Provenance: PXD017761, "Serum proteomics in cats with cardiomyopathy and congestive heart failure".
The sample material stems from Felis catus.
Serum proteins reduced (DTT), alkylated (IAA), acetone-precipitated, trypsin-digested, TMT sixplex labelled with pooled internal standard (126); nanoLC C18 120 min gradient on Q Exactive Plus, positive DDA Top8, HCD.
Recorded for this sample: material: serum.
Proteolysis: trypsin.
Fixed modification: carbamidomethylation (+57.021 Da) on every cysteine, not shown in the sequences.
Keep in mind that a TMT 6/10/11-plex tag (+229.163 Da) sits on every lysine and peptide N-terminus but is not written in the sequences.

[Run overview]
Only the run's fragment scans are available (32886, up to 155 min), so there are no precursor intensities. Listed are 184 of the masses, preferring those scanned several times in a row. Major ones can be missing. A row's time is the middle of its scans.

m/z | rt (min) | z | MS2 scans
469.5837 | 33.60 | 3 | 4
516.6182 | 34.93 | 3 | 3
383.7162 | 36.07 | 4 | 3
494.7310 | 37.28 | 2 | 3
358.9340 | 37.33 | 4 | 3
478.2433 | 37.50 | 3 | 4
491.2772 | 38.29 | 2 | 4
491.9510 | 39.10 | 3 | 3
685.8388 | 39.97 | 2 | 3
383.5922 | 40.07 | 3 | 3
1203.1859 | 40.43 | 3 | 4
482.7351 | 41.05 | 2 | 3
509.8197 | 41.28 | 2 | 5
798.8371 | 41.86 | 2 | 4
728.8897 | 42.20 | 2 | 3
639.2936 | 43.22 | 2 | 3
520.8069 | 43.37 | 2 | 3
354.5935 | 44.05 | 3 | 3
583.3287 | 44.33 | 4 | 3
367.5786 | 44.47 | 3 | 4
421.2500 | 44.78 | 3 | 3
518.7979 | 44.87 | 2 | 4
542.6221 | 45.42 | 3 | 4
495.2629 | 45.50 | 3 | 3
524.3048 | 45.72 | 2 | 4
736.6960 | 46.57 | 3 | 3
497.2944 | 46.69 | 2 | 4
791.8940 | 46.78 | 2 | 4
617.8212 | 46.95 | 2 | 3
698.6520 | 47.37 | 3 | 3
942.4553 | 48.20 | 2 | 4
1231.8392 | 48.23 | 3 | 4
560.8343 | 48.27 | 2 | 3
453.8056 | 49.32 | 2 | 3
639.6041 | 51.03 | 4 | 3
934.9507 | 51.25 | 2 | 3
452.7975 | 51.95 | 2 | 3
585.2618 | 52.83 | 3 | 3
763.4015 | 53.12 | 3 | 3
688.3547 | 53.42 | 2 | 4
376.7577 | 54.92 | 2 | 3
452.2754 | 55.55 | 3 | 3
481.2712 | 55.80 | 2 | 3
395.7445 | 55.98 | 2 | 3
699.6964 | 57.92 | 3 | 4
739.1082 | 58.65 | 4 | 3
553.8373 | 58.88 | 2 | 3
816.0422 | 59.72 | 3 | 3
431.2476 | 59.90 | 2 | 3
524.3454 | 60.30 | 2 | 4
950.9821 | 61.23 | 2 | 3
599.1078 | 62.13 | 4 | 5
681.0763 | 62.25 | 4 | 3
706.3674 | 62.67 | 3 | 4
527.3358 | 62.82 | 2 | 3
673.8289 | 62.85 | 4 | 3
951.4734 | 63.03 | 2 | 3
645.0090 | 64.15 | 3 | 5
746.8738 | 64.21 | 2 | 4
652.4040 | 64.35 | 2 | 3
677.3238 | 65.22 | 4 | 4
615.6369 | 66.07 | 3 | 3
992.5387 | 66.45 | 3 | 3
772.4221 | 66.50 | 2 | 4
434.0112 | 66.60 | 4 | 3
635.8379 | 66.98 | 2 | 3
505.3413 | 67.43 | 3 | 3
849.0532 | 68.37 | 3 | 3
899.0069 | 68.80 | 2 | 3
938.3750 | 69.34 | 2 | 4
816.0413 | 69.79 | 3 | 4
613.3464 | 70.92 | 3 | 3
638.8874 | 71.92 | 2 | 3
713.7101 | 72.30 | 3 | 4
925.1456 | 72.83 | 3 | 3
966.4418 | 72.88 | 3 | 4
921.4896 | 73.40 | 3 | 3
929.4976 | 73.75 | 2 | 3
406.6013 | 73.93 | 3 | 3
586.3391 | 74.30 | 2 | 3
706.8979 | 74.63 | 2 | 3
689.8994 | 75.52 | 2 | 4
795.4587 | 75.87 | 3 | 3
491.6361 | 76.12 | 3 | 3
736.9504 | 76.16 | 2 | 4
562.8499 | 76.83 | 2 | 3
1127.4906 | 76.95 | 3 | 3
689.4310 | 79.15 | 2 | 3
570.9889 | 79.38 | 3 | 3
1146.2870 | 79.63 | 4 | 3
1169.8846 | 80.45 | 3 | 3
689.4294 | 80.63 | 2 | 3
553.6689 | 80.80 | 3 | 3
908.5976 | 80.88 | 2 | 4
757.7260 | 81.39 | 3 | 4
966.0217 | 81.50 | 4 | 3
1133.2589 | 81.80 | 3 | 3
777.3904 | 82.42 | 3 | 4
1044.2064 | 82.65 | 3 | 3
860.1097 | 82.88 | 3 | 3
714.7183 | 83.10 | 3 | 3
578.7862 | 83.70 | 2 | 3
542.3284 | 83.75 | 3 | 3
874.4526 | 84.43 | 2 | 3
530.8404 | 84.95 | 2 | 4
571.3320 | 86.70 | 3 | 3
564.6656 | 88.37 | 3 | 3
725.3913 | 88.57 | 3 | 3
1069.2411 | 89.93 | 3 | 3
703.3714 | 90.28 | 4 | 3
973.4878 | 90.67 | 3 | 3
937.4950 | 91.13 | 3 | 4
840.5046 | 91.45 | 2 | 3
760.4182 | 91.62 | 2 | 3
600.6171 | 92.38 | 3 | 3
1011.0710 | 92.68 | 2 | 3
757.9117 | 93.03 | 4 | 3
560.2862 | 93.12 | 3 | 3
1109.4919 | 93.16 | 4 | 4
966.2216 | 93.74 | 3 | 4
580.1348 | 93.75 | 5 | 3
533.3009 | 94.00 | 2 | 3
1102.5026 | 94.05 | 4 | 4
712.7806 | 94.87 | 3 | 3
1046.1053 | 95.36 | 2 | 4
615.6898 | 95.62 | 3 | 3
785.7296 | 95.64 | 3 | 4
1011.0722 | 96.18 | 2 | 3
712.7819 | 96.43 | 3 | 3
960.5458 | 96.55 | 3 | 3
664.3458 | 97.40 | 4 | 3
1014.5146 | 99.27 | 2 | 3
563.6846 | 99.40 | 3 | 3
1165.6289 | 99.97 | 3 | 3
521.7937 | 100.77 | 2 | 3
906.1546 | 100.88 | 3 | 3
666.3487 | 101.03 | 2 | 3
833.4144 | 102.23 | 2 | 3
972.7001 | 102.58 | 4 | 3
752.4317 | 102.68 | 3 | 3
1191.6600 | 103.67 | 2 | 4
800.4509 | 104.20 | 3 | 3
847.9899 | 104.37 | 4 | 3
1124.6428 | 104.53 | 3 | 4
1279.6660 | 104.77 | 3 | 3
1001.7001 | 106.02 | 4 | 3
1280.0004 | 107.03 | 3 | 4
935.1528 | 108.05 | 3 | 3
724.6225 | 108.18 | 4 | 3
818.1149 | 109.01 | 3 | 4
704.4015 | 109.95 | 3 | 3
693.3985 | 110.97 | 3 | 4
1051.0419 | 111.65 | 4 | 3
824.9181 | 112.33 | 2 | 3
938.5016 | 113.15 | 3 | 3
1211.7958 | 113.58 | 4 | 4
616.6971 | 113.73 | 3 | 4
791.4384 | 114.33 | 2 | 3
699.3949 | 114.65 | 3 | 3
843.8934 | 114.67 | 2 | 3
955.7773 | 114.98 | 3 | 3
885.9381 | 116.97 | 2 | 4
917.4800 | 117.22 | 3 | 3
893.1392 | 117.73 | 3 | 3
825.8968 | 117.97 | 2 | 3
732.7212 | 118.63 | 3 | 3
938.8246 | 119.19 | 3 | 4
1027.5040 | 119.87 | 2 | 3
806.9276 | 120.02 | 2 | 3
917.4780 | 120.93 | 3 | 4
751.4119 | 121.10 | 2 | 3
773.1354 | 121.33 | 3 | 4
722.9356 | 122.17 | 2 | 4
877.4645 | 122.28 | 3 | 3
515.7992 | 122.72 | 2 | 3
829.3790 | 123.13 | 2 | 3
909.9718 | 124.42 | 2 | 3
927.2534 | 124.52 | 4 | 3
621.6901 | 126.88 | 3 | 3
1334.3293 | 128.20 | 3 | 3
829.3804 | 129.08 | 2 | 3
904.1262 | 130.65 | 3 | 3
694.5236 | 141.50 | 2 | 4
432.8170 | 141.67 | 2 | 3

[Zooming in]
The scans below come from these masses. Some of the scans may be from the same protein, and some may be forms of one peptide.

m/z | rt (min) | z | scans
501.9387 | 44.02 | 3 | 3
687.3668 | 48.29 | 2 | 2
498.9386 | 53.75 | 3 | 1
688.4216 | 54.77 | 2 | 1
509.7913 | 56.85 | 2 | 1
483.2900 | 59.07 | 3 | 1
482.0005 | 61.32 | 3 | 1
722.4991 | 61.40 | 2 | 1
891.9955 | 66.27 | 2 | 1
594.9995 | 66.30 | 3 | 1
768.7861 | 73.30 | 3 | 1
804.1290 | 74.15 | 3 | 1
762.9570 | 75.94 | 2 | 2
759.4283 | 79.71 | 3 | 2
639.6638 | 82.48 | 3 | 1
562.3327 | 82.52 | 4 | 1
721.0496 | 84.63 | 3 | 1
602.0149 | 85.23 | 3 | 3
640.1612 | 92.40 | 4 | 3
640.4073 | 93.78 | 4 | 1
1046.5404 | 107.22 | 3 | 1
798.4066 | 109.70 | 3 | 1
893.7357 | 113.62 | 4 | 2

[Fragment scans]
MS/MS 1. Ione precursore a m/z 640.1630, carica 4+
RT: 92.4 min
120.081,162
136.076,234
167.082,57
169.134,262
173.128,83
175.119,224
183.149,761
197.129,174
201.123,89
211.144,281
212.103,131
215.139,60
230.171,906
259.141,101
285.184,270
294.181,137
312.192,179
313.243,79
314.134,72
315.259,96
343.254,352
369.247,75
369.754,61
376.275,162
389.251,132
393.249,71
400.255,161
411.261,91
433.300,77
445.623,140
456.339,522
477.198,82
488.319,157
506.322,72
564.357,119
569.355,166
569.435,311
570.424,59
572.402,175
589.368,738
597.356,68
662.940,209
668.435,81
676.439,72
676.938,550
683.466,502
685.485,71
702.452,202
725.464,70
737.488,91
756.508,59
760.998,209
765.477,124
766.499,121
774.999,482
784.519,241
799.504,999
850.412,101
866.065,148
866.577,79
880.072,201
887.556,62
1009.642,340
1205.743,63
Best hit: LIINTPNKPVPLPITVITR (confidence 99%)
Peak annotations:
799.504	y7
230.171	cleaved tag
183.149	internal-PL-CO
589.368	y5
676.938	b8²⁺
456.339	b2
683.466	b4
774.999	b10²⁺
343.254	b1
1009.642	y9
211.144	internal-PL
169.134	internal-PV-CO
784.519	b5
175.119	y1
702.452	y6
880.072	b12²⁺
312.192	internal-PIT
197.129	internal-PV
400.255	y7²⁺
488.319	y4
294.181	internal-PVP
389.251	y3
212.103	internal-PN
766.499	b5-H2O
259.141	y2-NH3
315.259	a1
411.261	internal-PITV
201.123	internal-TV
173.128	internal-TV-CO
668.435	internal-NKPV
725.464	b9²⁺
887.556	y14²⁺
215.139	internal-IT

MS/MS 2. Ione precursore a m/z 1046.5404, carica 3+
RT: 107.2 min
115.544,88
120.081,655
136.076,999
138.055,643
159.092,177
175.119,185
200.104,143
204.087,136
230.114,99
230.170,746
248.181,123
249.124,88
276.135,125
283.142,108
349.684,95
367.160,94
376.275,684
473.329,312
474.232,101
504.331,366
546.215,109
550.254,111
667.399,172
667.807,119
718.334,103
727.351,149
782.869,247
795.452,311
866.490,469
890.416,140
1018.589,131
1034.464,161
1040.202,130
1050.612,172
Best hit: YYGGGYGSTQATFMVFQALAQYQK (confidence 90%)
Peak annotations:
136.076	immonium Y
230.170	cleaved tag
376.275	y1
120.081	immonium F
866.490	y5
504.331	y2
795.452	y4
667.399	y3
1050.612	y7
1034.464	b8
727.351	b5
200.104	internal-QA
890.416	b6
276.135	internal-FQ
230.114	internal-TQ
249.124	internal-TF

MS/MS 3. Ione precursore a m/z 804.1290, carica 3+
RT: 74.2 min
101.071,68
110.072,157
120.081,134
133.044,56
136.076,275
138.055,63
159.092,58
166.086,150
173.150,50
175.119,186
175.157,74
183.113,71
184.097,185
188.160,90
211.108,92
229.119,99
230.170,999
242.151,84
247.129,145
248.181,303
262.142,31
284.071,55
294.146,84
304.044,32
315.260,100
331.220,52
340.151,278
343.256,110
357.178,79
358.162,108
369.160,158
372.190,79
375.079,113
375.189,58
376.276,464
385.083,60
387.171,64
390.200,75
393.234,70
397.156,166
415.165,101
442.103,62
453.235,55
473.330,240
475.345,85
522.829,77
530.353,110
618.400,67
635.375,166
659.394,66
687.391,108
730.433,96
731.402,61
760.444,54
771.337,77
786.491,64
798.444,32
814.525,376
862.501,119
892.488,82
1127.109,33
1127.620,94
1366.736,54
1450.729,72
Best hit: IQTDKPIYTPGSTVLYR (confidence 60%)
Peak annotations:
230.170	cleaved tag
136.076	immonium Y
175.119	y1
862.501	y13²⁺
343.256	b1
687.391	b4
315.260	a1
892.488	y8
522.829	b5²⁺
101.071	immonium Q
659.394	a4
1366.736	y12
798.444	precursor-NH3³⁺

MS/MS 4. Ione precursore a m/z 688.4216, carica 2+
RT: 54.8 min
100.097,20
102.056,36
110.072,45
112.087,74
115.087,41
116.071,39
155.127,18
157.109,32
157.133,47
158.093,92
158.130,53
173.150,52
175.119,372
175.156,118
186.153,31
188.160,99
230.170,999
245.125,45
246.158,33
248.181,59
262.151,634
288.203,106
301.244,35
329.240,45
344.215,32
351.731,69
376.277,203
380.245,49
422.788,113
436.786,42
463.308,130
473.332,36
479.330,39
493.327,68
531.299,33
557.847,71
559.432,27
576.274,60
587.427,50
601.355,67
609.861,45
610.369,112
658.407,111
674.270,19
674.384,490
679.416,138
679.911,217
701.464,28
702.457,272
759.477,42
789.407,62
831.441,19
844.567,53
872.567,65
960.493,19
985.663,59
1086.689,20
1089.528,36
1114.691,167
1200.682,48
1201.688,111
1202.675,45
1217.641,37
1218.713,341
Best hit: KDGILESR (confidence 99%)
Peak annotations:
230.170	cleaved tag
262.151	y2
674.384	y6
175.119	y1
702.457	b2
679.911	precursor-NH3²⁺
1114.691	b6
679.416	precursor-H2O²⁺
158.093	y1-NH3
112.087	immonium R-NH3
557.847	b6²⁺
493.327	b5²⁺
872.567	b4
789.407	y7
844.567	a4
587.427	b1
245.125	y2-NH3
436.786	b4²⁺
759.477	b3
102.056	immonium E
157.109	y1-H2O
559.432	a1
1086.689	a6

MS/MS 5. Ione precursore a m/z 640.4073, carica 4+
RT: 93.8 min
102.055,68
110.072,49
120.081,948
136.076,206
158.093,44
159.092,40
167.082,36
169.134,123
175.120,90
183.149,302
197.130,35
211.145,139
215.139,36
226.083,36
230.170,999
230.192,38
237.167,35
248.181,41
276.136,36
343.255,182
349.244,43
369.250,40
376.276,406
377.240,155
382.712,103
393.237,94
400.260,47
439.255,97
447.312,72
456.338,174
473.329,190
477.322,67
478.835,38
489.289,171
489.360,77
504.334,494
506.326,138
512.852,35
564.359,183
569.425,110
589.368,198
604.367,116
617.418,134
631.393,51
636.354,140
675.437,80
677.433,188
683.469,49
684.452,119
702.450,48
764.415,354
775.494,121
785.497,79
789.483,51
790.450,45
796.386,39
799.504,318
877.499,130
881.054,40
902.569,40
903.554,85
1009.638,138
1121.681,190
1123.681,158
Relative to scan 1, this peptide measures about 0.98 Da heavier. Shared peaks include scan 1's b1, b2, y1, y5, y6, y7, y7²⁺ and y9. Shifted by that mass, divided by the ion's charge: scan 1's b4 to 684.452, b5 to 785.497, b8²⁺ to 677.433, b10²⁺ to 775.494.
Best hit: LIIN[Deamidated]TPNKPVPLPITVITR (confidence 95%)
Peak annotations:
230.170	cleaved tag
799.504	y7
589.368	y5
677.433	b8²⁺
343.255	b1
456.338	b2
1009.638	y9
775.494	b10²⁺
684.452	b4
569.425	b3
175.120	y1
785.497	b5
702.450	y6
400.260	y7²⁺
158.093	y1-NH3

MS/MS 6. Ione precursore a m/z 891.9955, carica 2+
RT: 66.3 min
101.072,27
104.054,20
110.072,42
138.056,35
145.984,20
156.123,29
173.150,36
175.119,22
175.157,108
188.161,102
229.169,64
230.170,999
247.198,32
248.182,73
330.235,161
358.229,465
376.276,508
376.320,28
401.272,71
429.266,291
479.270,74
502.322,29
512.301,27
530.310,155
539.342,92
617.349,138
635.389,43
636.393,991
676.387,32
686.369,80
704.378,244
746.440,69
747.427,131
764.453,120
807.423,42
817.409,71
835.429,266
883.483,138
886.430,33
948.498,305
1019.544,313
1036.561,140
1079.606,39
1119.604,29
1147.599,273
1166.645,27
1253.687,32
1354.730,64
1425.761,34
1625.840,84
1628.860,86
Best hit: QATSSMLAQPYK (confidence 99%)
Peak annotations:
230.170	cleaved tag
636.393	y3
376.276	y1
358.229	b1
1019.544	b8
948.498	b7
429.266	b2
1147.599	b9
835.429	b6
704.378	b5
330.235	a1
530.310	b3
883.483	precursor-NH3²⁺
617.349	b4
747.427	y4-NH3
764.453	y4
539.342	y2
686.369	b5-H2O
401.272	a2
817.409	b6-H2O
746.440	y4-H2O
1354.730	y10
807.423	a6
1079.606	y7
1425.761	y11
676.387	a5
1253.687	y9
1119.604	a9
502.322	a3
101.072	immonium Q
512.301	b3-H2O
1166.645	y8
104.054	immonium M

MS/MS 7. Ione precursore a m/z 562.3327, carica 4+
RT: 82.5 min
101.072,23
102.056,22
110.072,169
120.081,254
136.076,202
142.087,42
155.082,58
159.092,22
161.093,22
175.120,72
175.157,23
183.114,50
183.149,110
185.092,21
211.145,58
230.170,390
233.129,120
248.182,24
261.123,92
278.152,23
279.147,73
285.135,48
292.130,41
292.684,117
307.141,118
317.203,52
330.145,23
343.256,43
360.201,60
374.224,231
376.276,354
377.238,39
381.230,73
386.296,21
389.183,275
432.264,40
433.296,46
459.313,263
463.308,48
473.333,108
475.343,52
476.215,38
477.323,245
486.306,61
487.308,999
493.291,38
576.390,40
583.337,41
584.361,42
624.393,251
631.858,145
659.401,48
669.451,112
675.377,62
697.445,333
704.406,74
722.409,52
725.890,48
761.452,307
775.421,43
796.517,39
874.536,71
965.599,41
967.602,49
Best hit: SGIPIVTSPYQIHFTK (confidence 99%)
Peak annotations:
487.308	b3
230.170	cleaved tag
376.276	y1
697.445	b5
761.452	y4
389.183	internal-PYQ
459.313	a3
120.081	immonium F
624.393	y3
477.323	y2
374.224	b2
136.076	immonium Y
110.072	immonium H
631.858	y8²⁺
233.129	internal-PY-CO
669.451	a5
183.149	internal-IP-CO
261.123	internal-PY
381.230	y4²⁺
874.536	y5
675.377	y9²⁺
211.145	internal-IP
317.203	b1
285.135	internal-HF
584.361	b4
583.337	y7²⁺
292.130	internal-YQ
796.517	b6
476.215	internal-SPYQ
493.291	y6-NH3²⁺
101.072	immonium Q
185.092	internal-SP

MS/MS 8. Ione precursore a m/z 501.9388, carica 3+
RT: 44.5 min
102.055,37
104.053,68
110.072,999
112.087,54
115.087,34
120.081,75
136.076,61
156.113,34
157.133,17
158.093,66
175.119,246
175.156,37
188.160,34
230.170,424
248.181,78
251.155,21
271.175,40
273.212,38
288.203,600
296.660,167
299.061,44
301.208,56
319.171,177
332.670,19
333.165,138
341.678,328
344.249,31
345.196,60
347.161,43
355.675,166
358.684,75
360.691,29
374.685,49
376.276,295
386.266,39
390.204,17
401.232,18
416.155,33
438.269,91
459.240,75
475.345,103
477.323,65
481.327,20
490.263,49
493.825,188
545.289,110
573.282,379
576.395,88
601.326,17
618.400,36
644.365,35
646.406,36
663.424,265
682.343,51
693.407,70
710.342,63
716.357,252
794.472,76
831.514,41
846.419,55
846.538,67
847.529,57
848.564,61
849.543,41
Best hit: DNNHMSTVK (confidence 99%)
Peak annotations:
110.072	immonium H
230.170	cleaved tag
573.282	b3
376.276	y1
663.424	y4
355.675	b4²⁺
545.289	a3
475.345	y2
576.395	y3
794.472	y5
459.240	b2
104.053	immonium M
710.342	b4
345.196	b1
682.343	a4
347.161	b4-NH3²⁺

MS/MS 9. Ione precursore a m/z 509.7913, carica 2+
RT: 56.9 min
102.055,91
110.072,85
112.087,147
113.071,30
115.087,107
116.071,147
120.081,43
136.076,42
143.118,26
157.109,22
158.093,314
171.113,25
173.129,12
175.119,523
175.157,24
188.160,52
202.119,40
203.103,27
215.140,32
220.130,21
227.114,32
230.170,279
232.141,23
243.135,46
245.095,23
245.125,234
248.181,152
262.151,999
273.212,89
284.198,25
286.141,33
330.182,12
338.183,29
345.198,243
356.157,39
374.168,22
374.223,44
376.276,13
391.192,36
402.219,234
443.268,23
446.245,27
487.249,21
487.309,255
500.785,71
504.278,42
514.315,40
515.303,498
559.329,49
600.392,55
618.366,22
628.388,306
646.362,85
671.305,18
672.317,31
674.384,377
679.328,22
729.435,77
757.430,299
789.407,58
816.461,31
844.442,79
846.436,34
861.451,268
Compared with scan 4, this peptide measures about 357.26 Da lighter. Recurring here: scan 4's y1, y2 and y6. Shifted by that mass: scan 4's b2 to 345.198 (b1 here), b3 to 402.219 (b2 here), b4 to 515.303 (b3 here), b6 to 757.430 (b5 here).
Best hit: DGILESR (confidence 99%)
Peak annotations:
262.151	y2
175.119	y1
515.303	b3
674.384	y6
158.093	y1-NH3
628.388	b4
757.430	b5
230.170	cleaved tag
487.309	a3
345.198	b1
245.125	y2-NH3
402.219	b2
112.087	immonium R-NH3
102.055	immonium E
729.435	a5
500.785	precursor-H2O²⁺
600.392	a4
243.135	internal-LE
374.223	a2
504.278	y4
391.192	y3
215.140	internal-LE-CO
143.118	internal-GI-CO
171.113	internal-GI
284.198	internal-GIL
374.168	y3-NH3
157.109	y1-H2O
487.249	y4-NH3

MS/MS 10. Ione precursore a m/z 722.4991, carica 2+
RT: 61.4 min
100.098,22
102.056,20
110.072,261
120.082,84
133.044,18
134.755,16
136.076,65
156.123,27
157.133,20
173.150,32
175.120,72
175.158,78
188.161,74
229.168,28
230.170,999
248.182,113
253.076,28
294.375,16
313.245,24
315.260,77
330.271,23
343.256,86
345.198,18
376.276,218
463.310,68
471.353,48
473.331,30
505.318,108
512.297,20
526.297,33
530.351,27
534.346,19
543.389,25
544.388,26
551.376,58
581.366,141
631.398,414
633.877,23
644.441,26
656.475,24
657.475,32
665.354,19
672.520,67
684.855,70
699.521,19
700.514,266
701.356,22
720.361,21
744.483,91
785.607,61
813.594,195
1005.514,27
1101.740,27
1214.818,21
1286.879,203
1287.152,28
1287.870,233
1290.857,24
Best hit: IKIPASK (confidence 99%)
Peak annotations:
230.170	cleaved tag
631.398	y4
700.514	b2
376.276	y1
813.594	b3
744.483	y5
343.256	b1
315.260	a1
463.310	y2
672.520	a2
785.607	a3
551.376	y6²⁺
1101.740	y6
534.346	y3

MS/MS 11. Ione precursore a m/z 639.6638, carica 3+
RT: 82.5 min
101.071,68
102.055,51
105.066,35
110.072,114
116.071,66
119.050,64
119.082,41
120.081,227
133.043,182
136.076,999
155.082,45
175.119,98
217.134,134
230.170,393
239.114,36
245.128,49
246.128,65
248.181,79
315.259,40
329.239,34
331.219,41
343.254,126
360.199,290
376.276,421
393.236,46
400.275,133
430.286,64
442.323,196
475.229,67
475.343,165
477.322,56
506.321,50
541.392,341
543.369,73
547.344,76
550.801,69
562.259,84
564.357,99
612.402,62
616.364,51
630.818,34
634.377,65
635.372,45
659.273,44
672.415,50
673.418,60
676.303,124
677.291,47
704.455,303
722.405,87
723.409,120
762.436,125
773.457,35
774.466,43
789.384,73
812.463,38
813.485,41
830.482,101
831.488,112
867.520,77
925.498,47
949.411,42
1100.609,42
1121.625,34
Best hit: LVVYYTCLNSN[Deamidated]GQR (confidence 99%)
Peak annotations:
136.076	immonium Y
230.170	cleaved tag
541.392	b3
704.455	b4
360.199	y3
442.323	b2
133.043	immonium C(cam)
343.254	b1
676.303	y6
175.119	y1
562.259	y5
867.520	b5
789.384	y7
101.071	immonium Q
475.229	y4
659.273	y6-NH3
949.411	y8
315.259	a1

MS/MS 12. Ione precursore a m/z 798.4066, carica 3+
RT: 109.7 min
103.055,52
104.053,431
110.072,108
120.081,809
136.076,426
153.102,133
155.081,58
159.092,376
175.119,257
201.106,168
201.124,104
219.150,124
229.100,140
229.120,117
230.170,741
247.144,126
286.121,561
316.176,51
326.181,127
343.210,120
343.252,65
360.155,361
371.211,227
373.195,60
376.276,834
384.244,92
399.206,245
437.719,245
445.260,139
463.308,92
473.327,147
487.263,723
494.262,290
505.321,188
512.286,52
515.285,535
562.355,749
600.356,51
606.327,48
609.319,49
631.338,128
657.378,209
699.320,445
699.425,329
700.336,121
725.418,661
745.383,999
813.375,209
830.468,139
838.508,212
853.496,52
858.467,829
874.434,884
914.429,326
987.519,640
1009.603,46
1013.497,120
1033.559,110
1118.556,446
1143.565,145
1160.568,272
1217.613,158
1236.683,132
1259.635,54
Best hit: PGMPFDLM[Oxidation]VFVTNPDGSPAR (confidence 90%)
Peak annotations:
874.434	b6
120.081	immonium F
230.170	cleaved tag
487.263	y5
987.519	b7
286.121	internal-GMP
515.285	b3
104.053	immonium M
360.155	internal-PFD
914.429	y9
1160.568	y11
175.119	y1
813.375	y8
326.181	y3-NH3
1013.497	y10
343.210	y3
384.244	b2
1259.635	y12

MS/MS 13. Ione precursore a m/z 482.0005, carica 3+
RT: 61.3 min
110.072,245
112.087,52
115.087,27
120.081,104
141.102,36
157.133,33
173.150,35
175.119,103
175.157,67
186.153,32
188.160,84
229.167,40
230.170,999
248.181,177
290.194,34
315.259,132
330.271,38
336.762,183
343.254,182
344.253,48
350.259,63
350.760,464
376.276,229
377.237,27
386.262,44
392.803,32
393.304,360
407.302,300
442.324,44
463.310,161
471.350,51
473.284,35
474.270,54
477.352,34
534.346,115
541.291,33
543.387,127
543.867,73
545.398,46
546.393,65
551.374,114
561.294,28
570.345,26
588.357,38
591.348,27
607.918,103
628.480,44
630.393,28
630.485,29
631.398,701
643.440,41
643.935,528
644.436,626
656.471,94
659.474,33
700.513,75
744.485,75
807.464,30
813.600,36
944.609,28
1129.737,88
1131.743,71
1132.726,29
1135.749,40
Same neutral mass as scan 10, at another charge and at about the same time. Recurring here: that scan's b2, b3, y1, y2, y3, y4, y5 and y6²⁺.
Best hit: IKIPASK (confidence 99%)
Peak annotations:
230.170	cleaved tag
631.398	y4
350.760	b2²⁺
407.302	b3²⁺
376.276	y1
343.254	b1
463.310	y2
315.259	a1
534.346	y3
551.374	y6²⁺
744.485	y5
700.513	b2
813.600	b3

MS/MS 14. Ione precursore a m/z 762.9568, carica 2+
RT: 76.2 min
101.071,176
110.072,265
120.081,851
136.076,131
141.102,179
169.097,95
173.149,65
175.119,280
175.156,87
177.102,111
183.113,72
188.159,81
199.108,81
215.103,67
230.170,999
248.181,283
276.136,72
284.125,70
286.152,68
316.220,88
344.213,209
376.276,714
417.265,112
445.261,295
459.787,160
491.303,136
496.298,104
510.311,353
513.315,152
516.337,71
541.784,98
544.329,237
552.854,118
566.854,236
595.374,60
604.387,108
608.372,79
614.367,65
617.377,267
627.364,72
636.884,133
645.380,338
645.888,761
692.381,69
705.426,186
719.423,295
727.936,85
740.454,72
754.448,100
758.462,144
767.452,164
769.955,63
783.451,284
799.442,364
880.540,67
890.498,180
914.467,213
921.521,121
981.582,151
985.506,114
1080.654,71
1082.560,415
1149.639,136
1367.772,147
Best hit: NTVTIYLDK (confidence 99%)
Peak annotations:
230.170	cleaved tag
376.276	y1
645.380	b4
445.261	b2
544.329	b3
344.213	b1
767.452	y4
981.582	y6
758.462	b5
491.303	y2
1149.639	b8
136.076	immonium Y
921.521	b6
417.265	a2
604.387	y3
754.448	precursor-NH3²⁺
316.220	a1
740.454	b5-H2O
627.364	b4-H2O
1080.654	y7
516.337	a3
880.540	y5

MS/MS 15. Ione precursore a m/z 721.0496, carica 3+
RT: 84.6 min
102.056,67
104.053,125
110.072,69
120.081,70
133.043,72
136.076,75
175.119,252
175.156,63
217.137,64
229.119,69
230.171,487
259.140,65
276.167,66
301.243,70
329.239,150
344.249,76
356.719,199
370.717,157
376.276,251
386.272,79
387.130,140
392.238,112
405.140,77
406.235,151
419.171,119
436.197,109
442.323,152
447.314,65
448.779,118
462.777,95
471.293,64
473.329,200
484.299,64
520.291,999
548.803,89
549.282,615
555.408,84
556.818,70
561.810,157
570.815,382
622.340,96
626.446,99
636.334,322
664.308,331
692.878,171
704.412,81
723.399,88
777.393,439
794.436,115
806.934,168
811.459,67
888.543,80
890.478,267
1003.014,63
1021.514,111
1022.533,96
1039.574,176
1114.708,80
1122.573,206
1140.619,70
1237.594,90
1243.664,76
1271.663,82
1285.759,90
Best hit: RPQEALDTMILDICTR (confidence 99%)
Peak annotations:
520.291	b7²⁺
549.282	y4
230.171	cleaved tag
777.393	y6
570.815	b8²⁺
664.308	y5
636.334	b9²⁺
890.478	y7
175.119	y1
1122.573	y9
1039.574	b7
692.878	b10²⁺
806.934	b12²⁺
370.717	b4²⁺
561.810	b8-H2O²⁺
406.235	b5²⁺
104.053	immonium M
419.171	y3-NH3
794.436	b5-NH3
1021.514	y8
436.197	y3
462.777	b6²⁺
1237.594	y10
723.399	b4-NH3
1271.663	b9
386.272	b1
1243.664	a9
133.043	immonium C(cam)
1140.619	b8
229.119	internal-LD
811.459	b5
102.056	immonium E
276.167	y2
259.140	y2-NH3

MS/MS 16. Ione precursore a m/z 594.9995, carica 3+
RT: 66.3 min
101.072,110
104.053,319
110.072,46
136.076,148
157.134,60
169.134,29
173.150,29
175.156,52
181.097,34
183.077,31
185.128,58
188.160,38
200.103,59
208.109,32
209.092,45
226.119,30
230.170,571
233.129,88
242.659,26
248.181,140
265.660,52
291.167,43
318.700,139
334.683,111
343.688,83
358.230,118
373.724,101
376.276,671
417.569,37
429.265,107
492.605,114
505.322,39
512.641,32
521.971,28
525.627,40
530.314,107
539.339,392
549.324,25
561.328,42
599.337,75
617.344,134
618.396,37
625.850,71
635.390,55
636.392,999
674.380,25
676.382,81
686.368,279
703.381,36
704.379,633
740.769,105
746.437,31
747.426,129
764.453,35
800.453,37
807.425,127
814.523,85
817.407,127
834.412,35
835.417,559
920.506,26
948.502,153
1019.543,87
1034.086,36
The same neutral mass as scan 6, in a different charge state and at about the same time. The peaks in common include scan 6's b5, b6, b7, b8, y1, y2, y3 and y4.
Best hit: QATSSMLAQPYK (confidence 99%)
Peak annotations:
636.392	y3
376.276	y1
704.379	b5
230.170	cleaved tag
835.417	b6
539.339	y2
104.053	immonium M
686.368	b5-H2O
948.502	b7
136.076	immonium Y
318.700	y3²⁺
617.344	b4
747.426	y4-NH3
817.407	b6-H2O
807.425	a6
358.230	b1
101.072	immonium Q
429.265	b2
530.314	b3
1019.543	b8
676.382	a5
599.337	b4-H2O
157.134	internal-LA-CO
200.103	internal-AQ
185.128	internal-LA
764.453	y4
746.437	y4-H2O
226.119	internal-QP
920.506	a7

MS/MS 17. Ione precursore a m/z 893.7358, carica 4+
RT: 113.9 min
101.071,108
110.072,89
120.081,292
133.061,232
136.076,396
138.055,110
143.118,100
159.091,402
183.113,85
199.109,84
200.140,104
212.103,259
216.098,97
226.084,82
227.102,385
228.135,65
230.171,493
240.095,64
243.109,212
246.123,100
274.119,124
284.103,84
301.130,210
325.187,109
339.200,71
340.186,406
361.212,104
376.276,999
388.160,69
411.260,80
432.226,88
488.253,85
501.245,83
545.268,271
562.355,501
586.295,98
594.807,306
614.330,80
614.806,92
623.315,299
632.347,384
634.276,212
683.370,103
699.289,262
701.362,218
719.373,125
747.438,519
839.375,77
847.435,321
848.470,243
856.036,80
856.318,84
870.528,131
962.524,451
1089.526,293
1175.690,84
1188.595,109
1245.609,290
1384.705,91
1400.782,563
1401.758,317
Best hit: DSLSSQNQVGILSLSWNIPELVNTGQWK (confidence 90%)
Peak annotations:
376.276	y1
1400.782	y10
747.438	y4
562.355	y2
230.171	cleaved tag
962.524	y6
340.186	internal-IPE
159.091	immonium W
227.102	internal-PE
632.347	b4
847.435	b6
1089.526	b8
1245.609	b10
848.470	y5
701.362	b5-H2O
243.109	internal-QN
301.130	internal-WN
719.373	b5
274.119	internal-SW
325.187	internal-NIP
1188.595	b9
101.071	immonium Q
200.140	internal-QV-CO
246.123	internal-SW-CO
216.098	internal-SQ
432.226	b2
199.109	internal-PE-CO
501.245	internal-LSWN
614.330	b4-H2O
388.160	internal-SWN
228.135	internal-QV

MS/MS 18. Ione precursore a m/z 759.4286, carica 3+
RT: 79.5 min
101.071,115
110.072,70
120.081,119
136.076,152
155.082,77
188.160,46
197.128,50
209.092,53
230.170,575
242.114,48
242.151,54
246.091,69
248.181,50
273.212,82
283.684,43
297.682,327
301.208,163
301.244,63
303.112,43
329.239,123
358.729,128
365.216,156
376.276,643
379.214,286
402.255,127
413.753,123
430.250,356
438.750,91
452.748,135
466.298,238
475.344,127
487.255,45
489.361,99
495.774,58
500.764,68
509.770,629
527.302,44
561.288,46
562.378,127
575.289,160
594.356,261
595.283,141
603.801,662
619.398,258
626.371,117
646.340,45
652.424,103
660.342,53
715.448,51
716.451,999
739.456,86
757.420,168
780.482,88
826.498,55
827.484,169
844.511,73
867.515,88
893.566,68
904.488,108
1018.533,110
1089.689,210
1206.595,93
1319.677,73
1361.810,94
Best hit: VHQYFNMGLIQPGSVK (confidence 99%)
Peak annotations:
716.451	y5
603.801	b8²⁺
376.276	y1
509.770	b6²⁺
230.170	cleaved tag
297.682	b3²⁺
379.214	b4²⁺
594.356	b3
619.398	y4
466.298	b2
827.484	y6-NH3
757.420	b4
575.289	b7²⁺
136.076	immonium Y
595.283	b8-NH3²⁺
452.748	b5²⁺
358.729	y5²⁺
475.344	y2
562.378	y3
413.753	y6-H2O²⁺
329.239	b1
120.081	immonium F
101.071	immonium Q
1018.533	b6
904.488	b5
1206.595	b8
155.082	internal-PG
844.511	y6
1319.677	b9
110.072	immonium H
246.091	internal-NM
500.764	b6-H2O²⁺
301.244	a1
826.498	y6-H2O
242.151	internal-IQ
660.342	b9²⁺
242.114	internal-PGS
303.112	internal-NMG
Apparently also in the isolation window: AEPVIQYLK [z=2] - b2 430.250, y2 489.361, b3 527.302, b4 626.371, y3 652.424, b5 739.456, y4 780.482, b6 867.515, y5 893.566, y7 1089.689

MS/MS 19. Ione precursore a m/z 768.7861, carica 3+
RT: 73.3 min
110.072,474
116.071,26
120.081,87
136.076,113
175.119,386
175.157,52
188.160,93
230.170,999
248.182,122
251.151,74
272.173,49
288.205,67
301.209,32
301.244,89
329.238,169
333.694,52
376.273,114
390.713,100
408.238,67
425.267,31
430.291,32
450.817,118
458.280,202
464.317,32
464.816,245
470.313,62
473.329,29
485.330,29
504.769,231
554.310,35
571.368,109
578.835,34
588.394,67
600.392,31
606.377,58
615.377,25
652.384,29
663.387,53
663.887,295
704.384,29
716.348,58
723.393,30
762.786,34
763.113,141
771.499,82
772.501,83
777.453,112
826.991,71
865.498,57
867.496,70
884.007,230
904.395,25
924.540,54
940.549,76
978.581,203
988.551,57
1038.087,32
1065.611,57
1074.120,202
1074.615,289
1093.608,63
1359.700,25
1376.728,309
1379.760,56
Best hit: VELKPGEDLNVNIHLR (confidence 99%)
Peak annotations:
230.170	cleaved tag
110.072	immonium H
175.119	y1
1376.728	y12
663.887	b8²⁺
464.816	b4²⁺
884.007	b12²⁺
978.581	y8
458.280	b2
329.238	b1
763.113	precursor-NH3³⁺
777.453	b10²⁺
571.368	b3
301.244	a1
940.549	b13²⁺
251.151	internal-IH
826.991	b11²⁺
867.496	y13²⁺
288.205	y2
408.238	y3-NH3
1093.608	y9
606.377	b7²⁺
1065.611	b15²⁺
988.551	y15²⁺
865.498	y7
762.786	precursor-H2O³⁺
430.291	a2
600.392	internal-ELK
425.267	y3
652.384	y5
1359.700	y12-NH3

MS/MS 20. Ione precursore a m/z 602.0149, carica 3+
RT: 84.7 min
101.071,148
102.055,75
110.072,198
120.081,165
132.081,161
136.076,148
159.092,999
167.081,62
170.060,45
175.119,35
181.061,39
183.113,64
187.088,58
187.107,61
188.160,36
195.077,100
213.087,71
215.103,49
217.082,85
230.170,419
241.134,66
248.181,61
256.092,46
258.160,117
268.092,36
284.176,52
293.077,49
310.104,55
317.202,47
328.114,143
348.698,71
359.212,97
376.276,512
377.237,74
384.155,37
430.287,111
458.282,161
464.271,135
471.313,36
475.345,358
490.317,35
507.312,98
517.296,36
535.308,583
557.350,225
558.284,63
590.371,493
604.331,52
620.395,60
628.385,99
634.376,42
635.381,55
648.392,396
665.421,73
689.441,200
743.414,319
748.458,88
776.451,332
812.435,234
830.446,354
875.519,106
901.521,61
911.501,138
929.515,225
Best hit: EVVADSVWVDVK (confidence 99%)
Peak annotations:
159.092	immonium W
376.276	y1
590.371	y3
230.170	cleaved tag
475.345	y2
830.446	b6
743.414	b5
812.435	b6-H2O
929.515	b7
557.350	b3
689.441	y4
458.282	b2
911.501	b7-H2O
430.287	a2
875.519	y5
628.385	b4
359.212	b1
102.055	immonium E
901.521	a7
187.107	internal-SV
215.103	internal-VD

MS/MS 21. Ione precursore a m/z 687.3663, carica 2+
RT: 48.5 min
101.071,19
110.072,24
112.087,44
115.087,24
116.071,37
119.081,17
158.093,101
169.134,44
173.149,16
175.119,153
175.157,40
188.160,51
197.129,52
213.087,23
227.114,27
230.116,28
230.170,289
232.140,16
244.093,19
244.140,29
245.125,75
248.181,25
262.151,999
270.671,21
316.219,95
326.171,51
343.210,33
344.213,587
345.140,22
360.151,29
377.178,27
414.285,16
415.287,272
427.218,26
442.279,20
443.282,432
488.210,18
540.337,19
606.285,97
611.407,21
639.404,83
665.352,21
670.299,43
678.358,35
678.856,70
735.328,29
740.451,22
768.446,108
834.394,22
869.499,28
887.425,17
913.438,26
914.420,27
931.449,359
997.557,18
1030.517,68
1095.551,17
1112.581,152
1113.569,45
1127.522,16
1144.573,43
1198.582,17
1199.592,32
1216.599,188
Best hit: NVPVETQDSR (confidence 99%)
Peak annotations:
262.151	y2
344.213	b1
443.282	b2
931.449	y8
230.170	cleaved tag
415.287	a2
175.119	y1
1112.581	b8
768.446	b5
158.093	y1-NH3
606.285	y5
316.219	a1
639.404	b4
245.125	y2-NH3
678.856	precursor-NH3²⁺
1030.517	y9
197.129	internal-VP
326.171	internal-PVE
169.134	internal-VP-CO
112.087	immonium R-NH3
678.358	precursor-H2O²⁺
735.328	y6
360.151	y3-NH3
244.140	y2-H2O
869.499	b6
230.116	internal-TQ
377.178	y3
914.420	y8-NH3
427.218	internal-PVET
913.438	y8-H2O
740.451	a5
834.394	y7
345.140	internal-TQD
611.407	a4
101.071	immonium Q
540.337	b3
244.093	internal-QD
488.210	y4-NH3
997.557	b7
1095.551	b8-NH3

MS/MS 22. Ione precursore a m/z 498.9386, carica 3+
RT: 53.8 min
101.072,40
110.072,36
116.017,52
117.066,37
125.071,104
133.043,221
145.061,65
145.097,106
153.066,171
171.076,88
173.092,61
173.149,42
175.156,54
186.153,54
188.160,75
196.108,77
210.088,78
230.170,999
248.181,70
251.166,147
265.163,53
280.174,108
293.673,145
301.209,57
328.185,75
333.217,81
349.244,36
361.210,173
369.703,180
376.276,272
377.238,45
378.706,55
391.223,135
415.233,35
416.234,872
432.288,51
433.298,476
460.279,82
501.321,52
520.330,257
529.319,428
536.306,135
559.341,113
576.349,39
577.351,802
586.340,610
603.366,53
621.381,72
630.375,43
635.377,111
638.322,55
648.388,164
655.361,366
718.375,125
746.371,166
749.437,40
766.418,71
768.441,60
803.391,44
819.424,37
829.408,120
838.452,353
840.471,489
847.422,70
Best hit: ADIGCTAGSGK (confidence 99%)
Peak annotations:
230.170	cleaved tag
416.234	b2
577.351	y4
586.340	b4
433.298	y2
529.319	b3
376.276	y1
520.330	y3
133.043	immonium C(cam)
746.371	b5
648.388	y5
718.375	a5
829.408	b6-H2O
559.341	y4-H2O
280.174	y4-H2O²⁺
145.097	internal-TA-CO
847.422	b6
145.061	internal-GS
173.092	internal-TA
301.209	b1
501.321	a3
630.375	y5-H2O
749.437	y6
819.424	a6
117.066	internal-GS-CO

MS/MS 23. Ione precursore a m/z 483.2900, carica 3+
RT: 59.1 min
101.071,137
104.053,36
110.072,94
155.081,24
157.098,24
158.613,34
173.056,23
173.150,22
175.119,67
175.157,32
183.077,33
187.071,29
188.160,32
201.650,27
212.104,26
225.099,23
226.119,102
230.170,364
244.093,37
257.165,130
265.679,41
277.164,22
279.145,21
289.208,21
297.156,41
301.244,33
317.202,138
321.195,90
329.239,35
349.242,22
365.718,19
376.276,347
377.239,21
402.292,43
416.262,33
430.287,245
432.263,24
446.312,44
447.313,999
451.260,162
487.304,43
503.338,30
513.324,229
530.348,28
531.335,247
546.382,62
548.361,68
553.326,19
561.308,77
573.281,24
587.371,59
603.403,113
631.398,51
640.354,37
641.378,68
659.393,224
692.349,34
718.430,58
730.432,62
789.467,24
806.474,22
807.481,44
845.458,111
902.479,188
Best hit: SLTQADGVAK (confidence 99%)
Peak annotations:
447.313	y2
230.170	cleaved tag
376.276	y1
531.335	b3
430.287	b2
513.324	b3-H2O
659.393	b4
902.479	b7
317.202	b1
101.071	immonium Q
603.403	y4
845.458	b6
641.378	b4-H2O
730.432	b5
546.382	y3
718.430	y5
631.398	a4
402.292	a2
244.093	internal-ADG
503.338	a3
187.071	internal-AD
789.467	y6
157.098	internal-GV
173.056	internal-DG
289.208	a1

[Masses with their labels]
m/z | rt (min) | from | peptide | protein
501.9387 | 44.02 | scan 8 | DNNHMSTVK | Complement C3 (A0ABI8ASN1)
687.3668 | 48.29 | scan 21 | NVPVETQDSR | Complement C3 (A0ABI8ASN1)
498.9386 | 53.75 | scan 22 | ADIGCTAGSGK | Complement C3 (A0ABI8ASN1)
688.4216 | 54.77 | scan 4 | KDGILESR | Complement C3 (A0ABI8ASN1)
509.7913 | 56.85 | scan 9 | DGILESR | Complement C3 (A0ABI8ASN1)
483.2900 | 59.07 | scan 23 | SLTQADGVAK | Complement C3 (A0ABI8ASN1)
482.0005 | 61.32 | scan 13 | IKIPASK | Complement C3 (A0ABI8ASN1)
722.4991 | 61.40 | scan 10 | IKIPASK | Complement C3 (A0ABI8ASN1)
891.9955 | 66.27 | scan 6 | QATSSMLAQPYK | Complement C3 (A0ABI8ASN1)
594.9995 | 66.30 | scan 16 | QATSSMLAQPYK | Complement C3 (A0ABI8ASN1)
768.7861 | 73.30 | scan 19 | VELKPGEDLNVNIHLR | Complement C3 (A0ABI8ASN1)
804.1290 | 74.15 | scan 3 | IQTDKPIYTPGSTVLYR (uncertain) | Complement C3 (A0ABI8ASN1), if the peptide is right
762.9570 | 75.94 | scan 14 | NTVTIYLDK | a variant or close relative of Complement C3 (A0ABI8ASN1)
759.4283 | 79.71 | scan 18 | VHQYFNMGLIQPGSVK | a variant or close relative of Complement C3 (A0ABI8ASN1)
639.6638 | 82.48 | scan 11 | LVVYYTCLNSN[Deamidated]GQR | Complement C3 (A0ABI8ASN1)
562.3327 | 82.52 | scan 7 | SGIPIVTSPYQIHFTK | Complement C3 (A0ABI8ASN1)
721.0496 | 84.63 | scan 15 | RPQEALDTMILDICTR | a variant or close relative of Complement C3 (A0ABI8ASN1)
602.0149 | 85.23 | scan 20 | EVVADSVWVDVK | Complement C3 (A0ABI8ASN1)
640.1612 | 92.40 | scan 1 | LIINTPNKPVPLPITVITR | Complement C3 (A0ABI8ASN1)
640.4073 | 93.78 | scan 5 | LIIN[Deamidated]TPNKPVPLPITVITR | Complement C3 (A0ABI8ASN1)
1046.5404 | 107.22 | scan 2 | YYGGGYGSTQATFMVFQALAQYQK | a variant or close relative of Complement C3 (A0ABI8ASN1)
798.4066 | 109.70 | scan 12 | PGMPFDLM[Oxidation]VFVTNPDGSPAR | Complement C3 (A0ABI8ASN1)
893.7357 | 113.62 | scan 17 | DSLSSQNQVGILSLSWNIPELVNTGQWK | Complement C3 (A0ABI8ASN1)

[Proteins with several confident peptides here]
- Scans 1, 2, 4, 5, 6, 7, 8, 9, 10, 11, 12, 13, 14, 15, 16, 17, 18, 19, 20, 21, 22 and 23: 19 peptides of Complement C3 (C3, A0ABI8ASN1) or of its close relatives. Scan 3 may belong here too.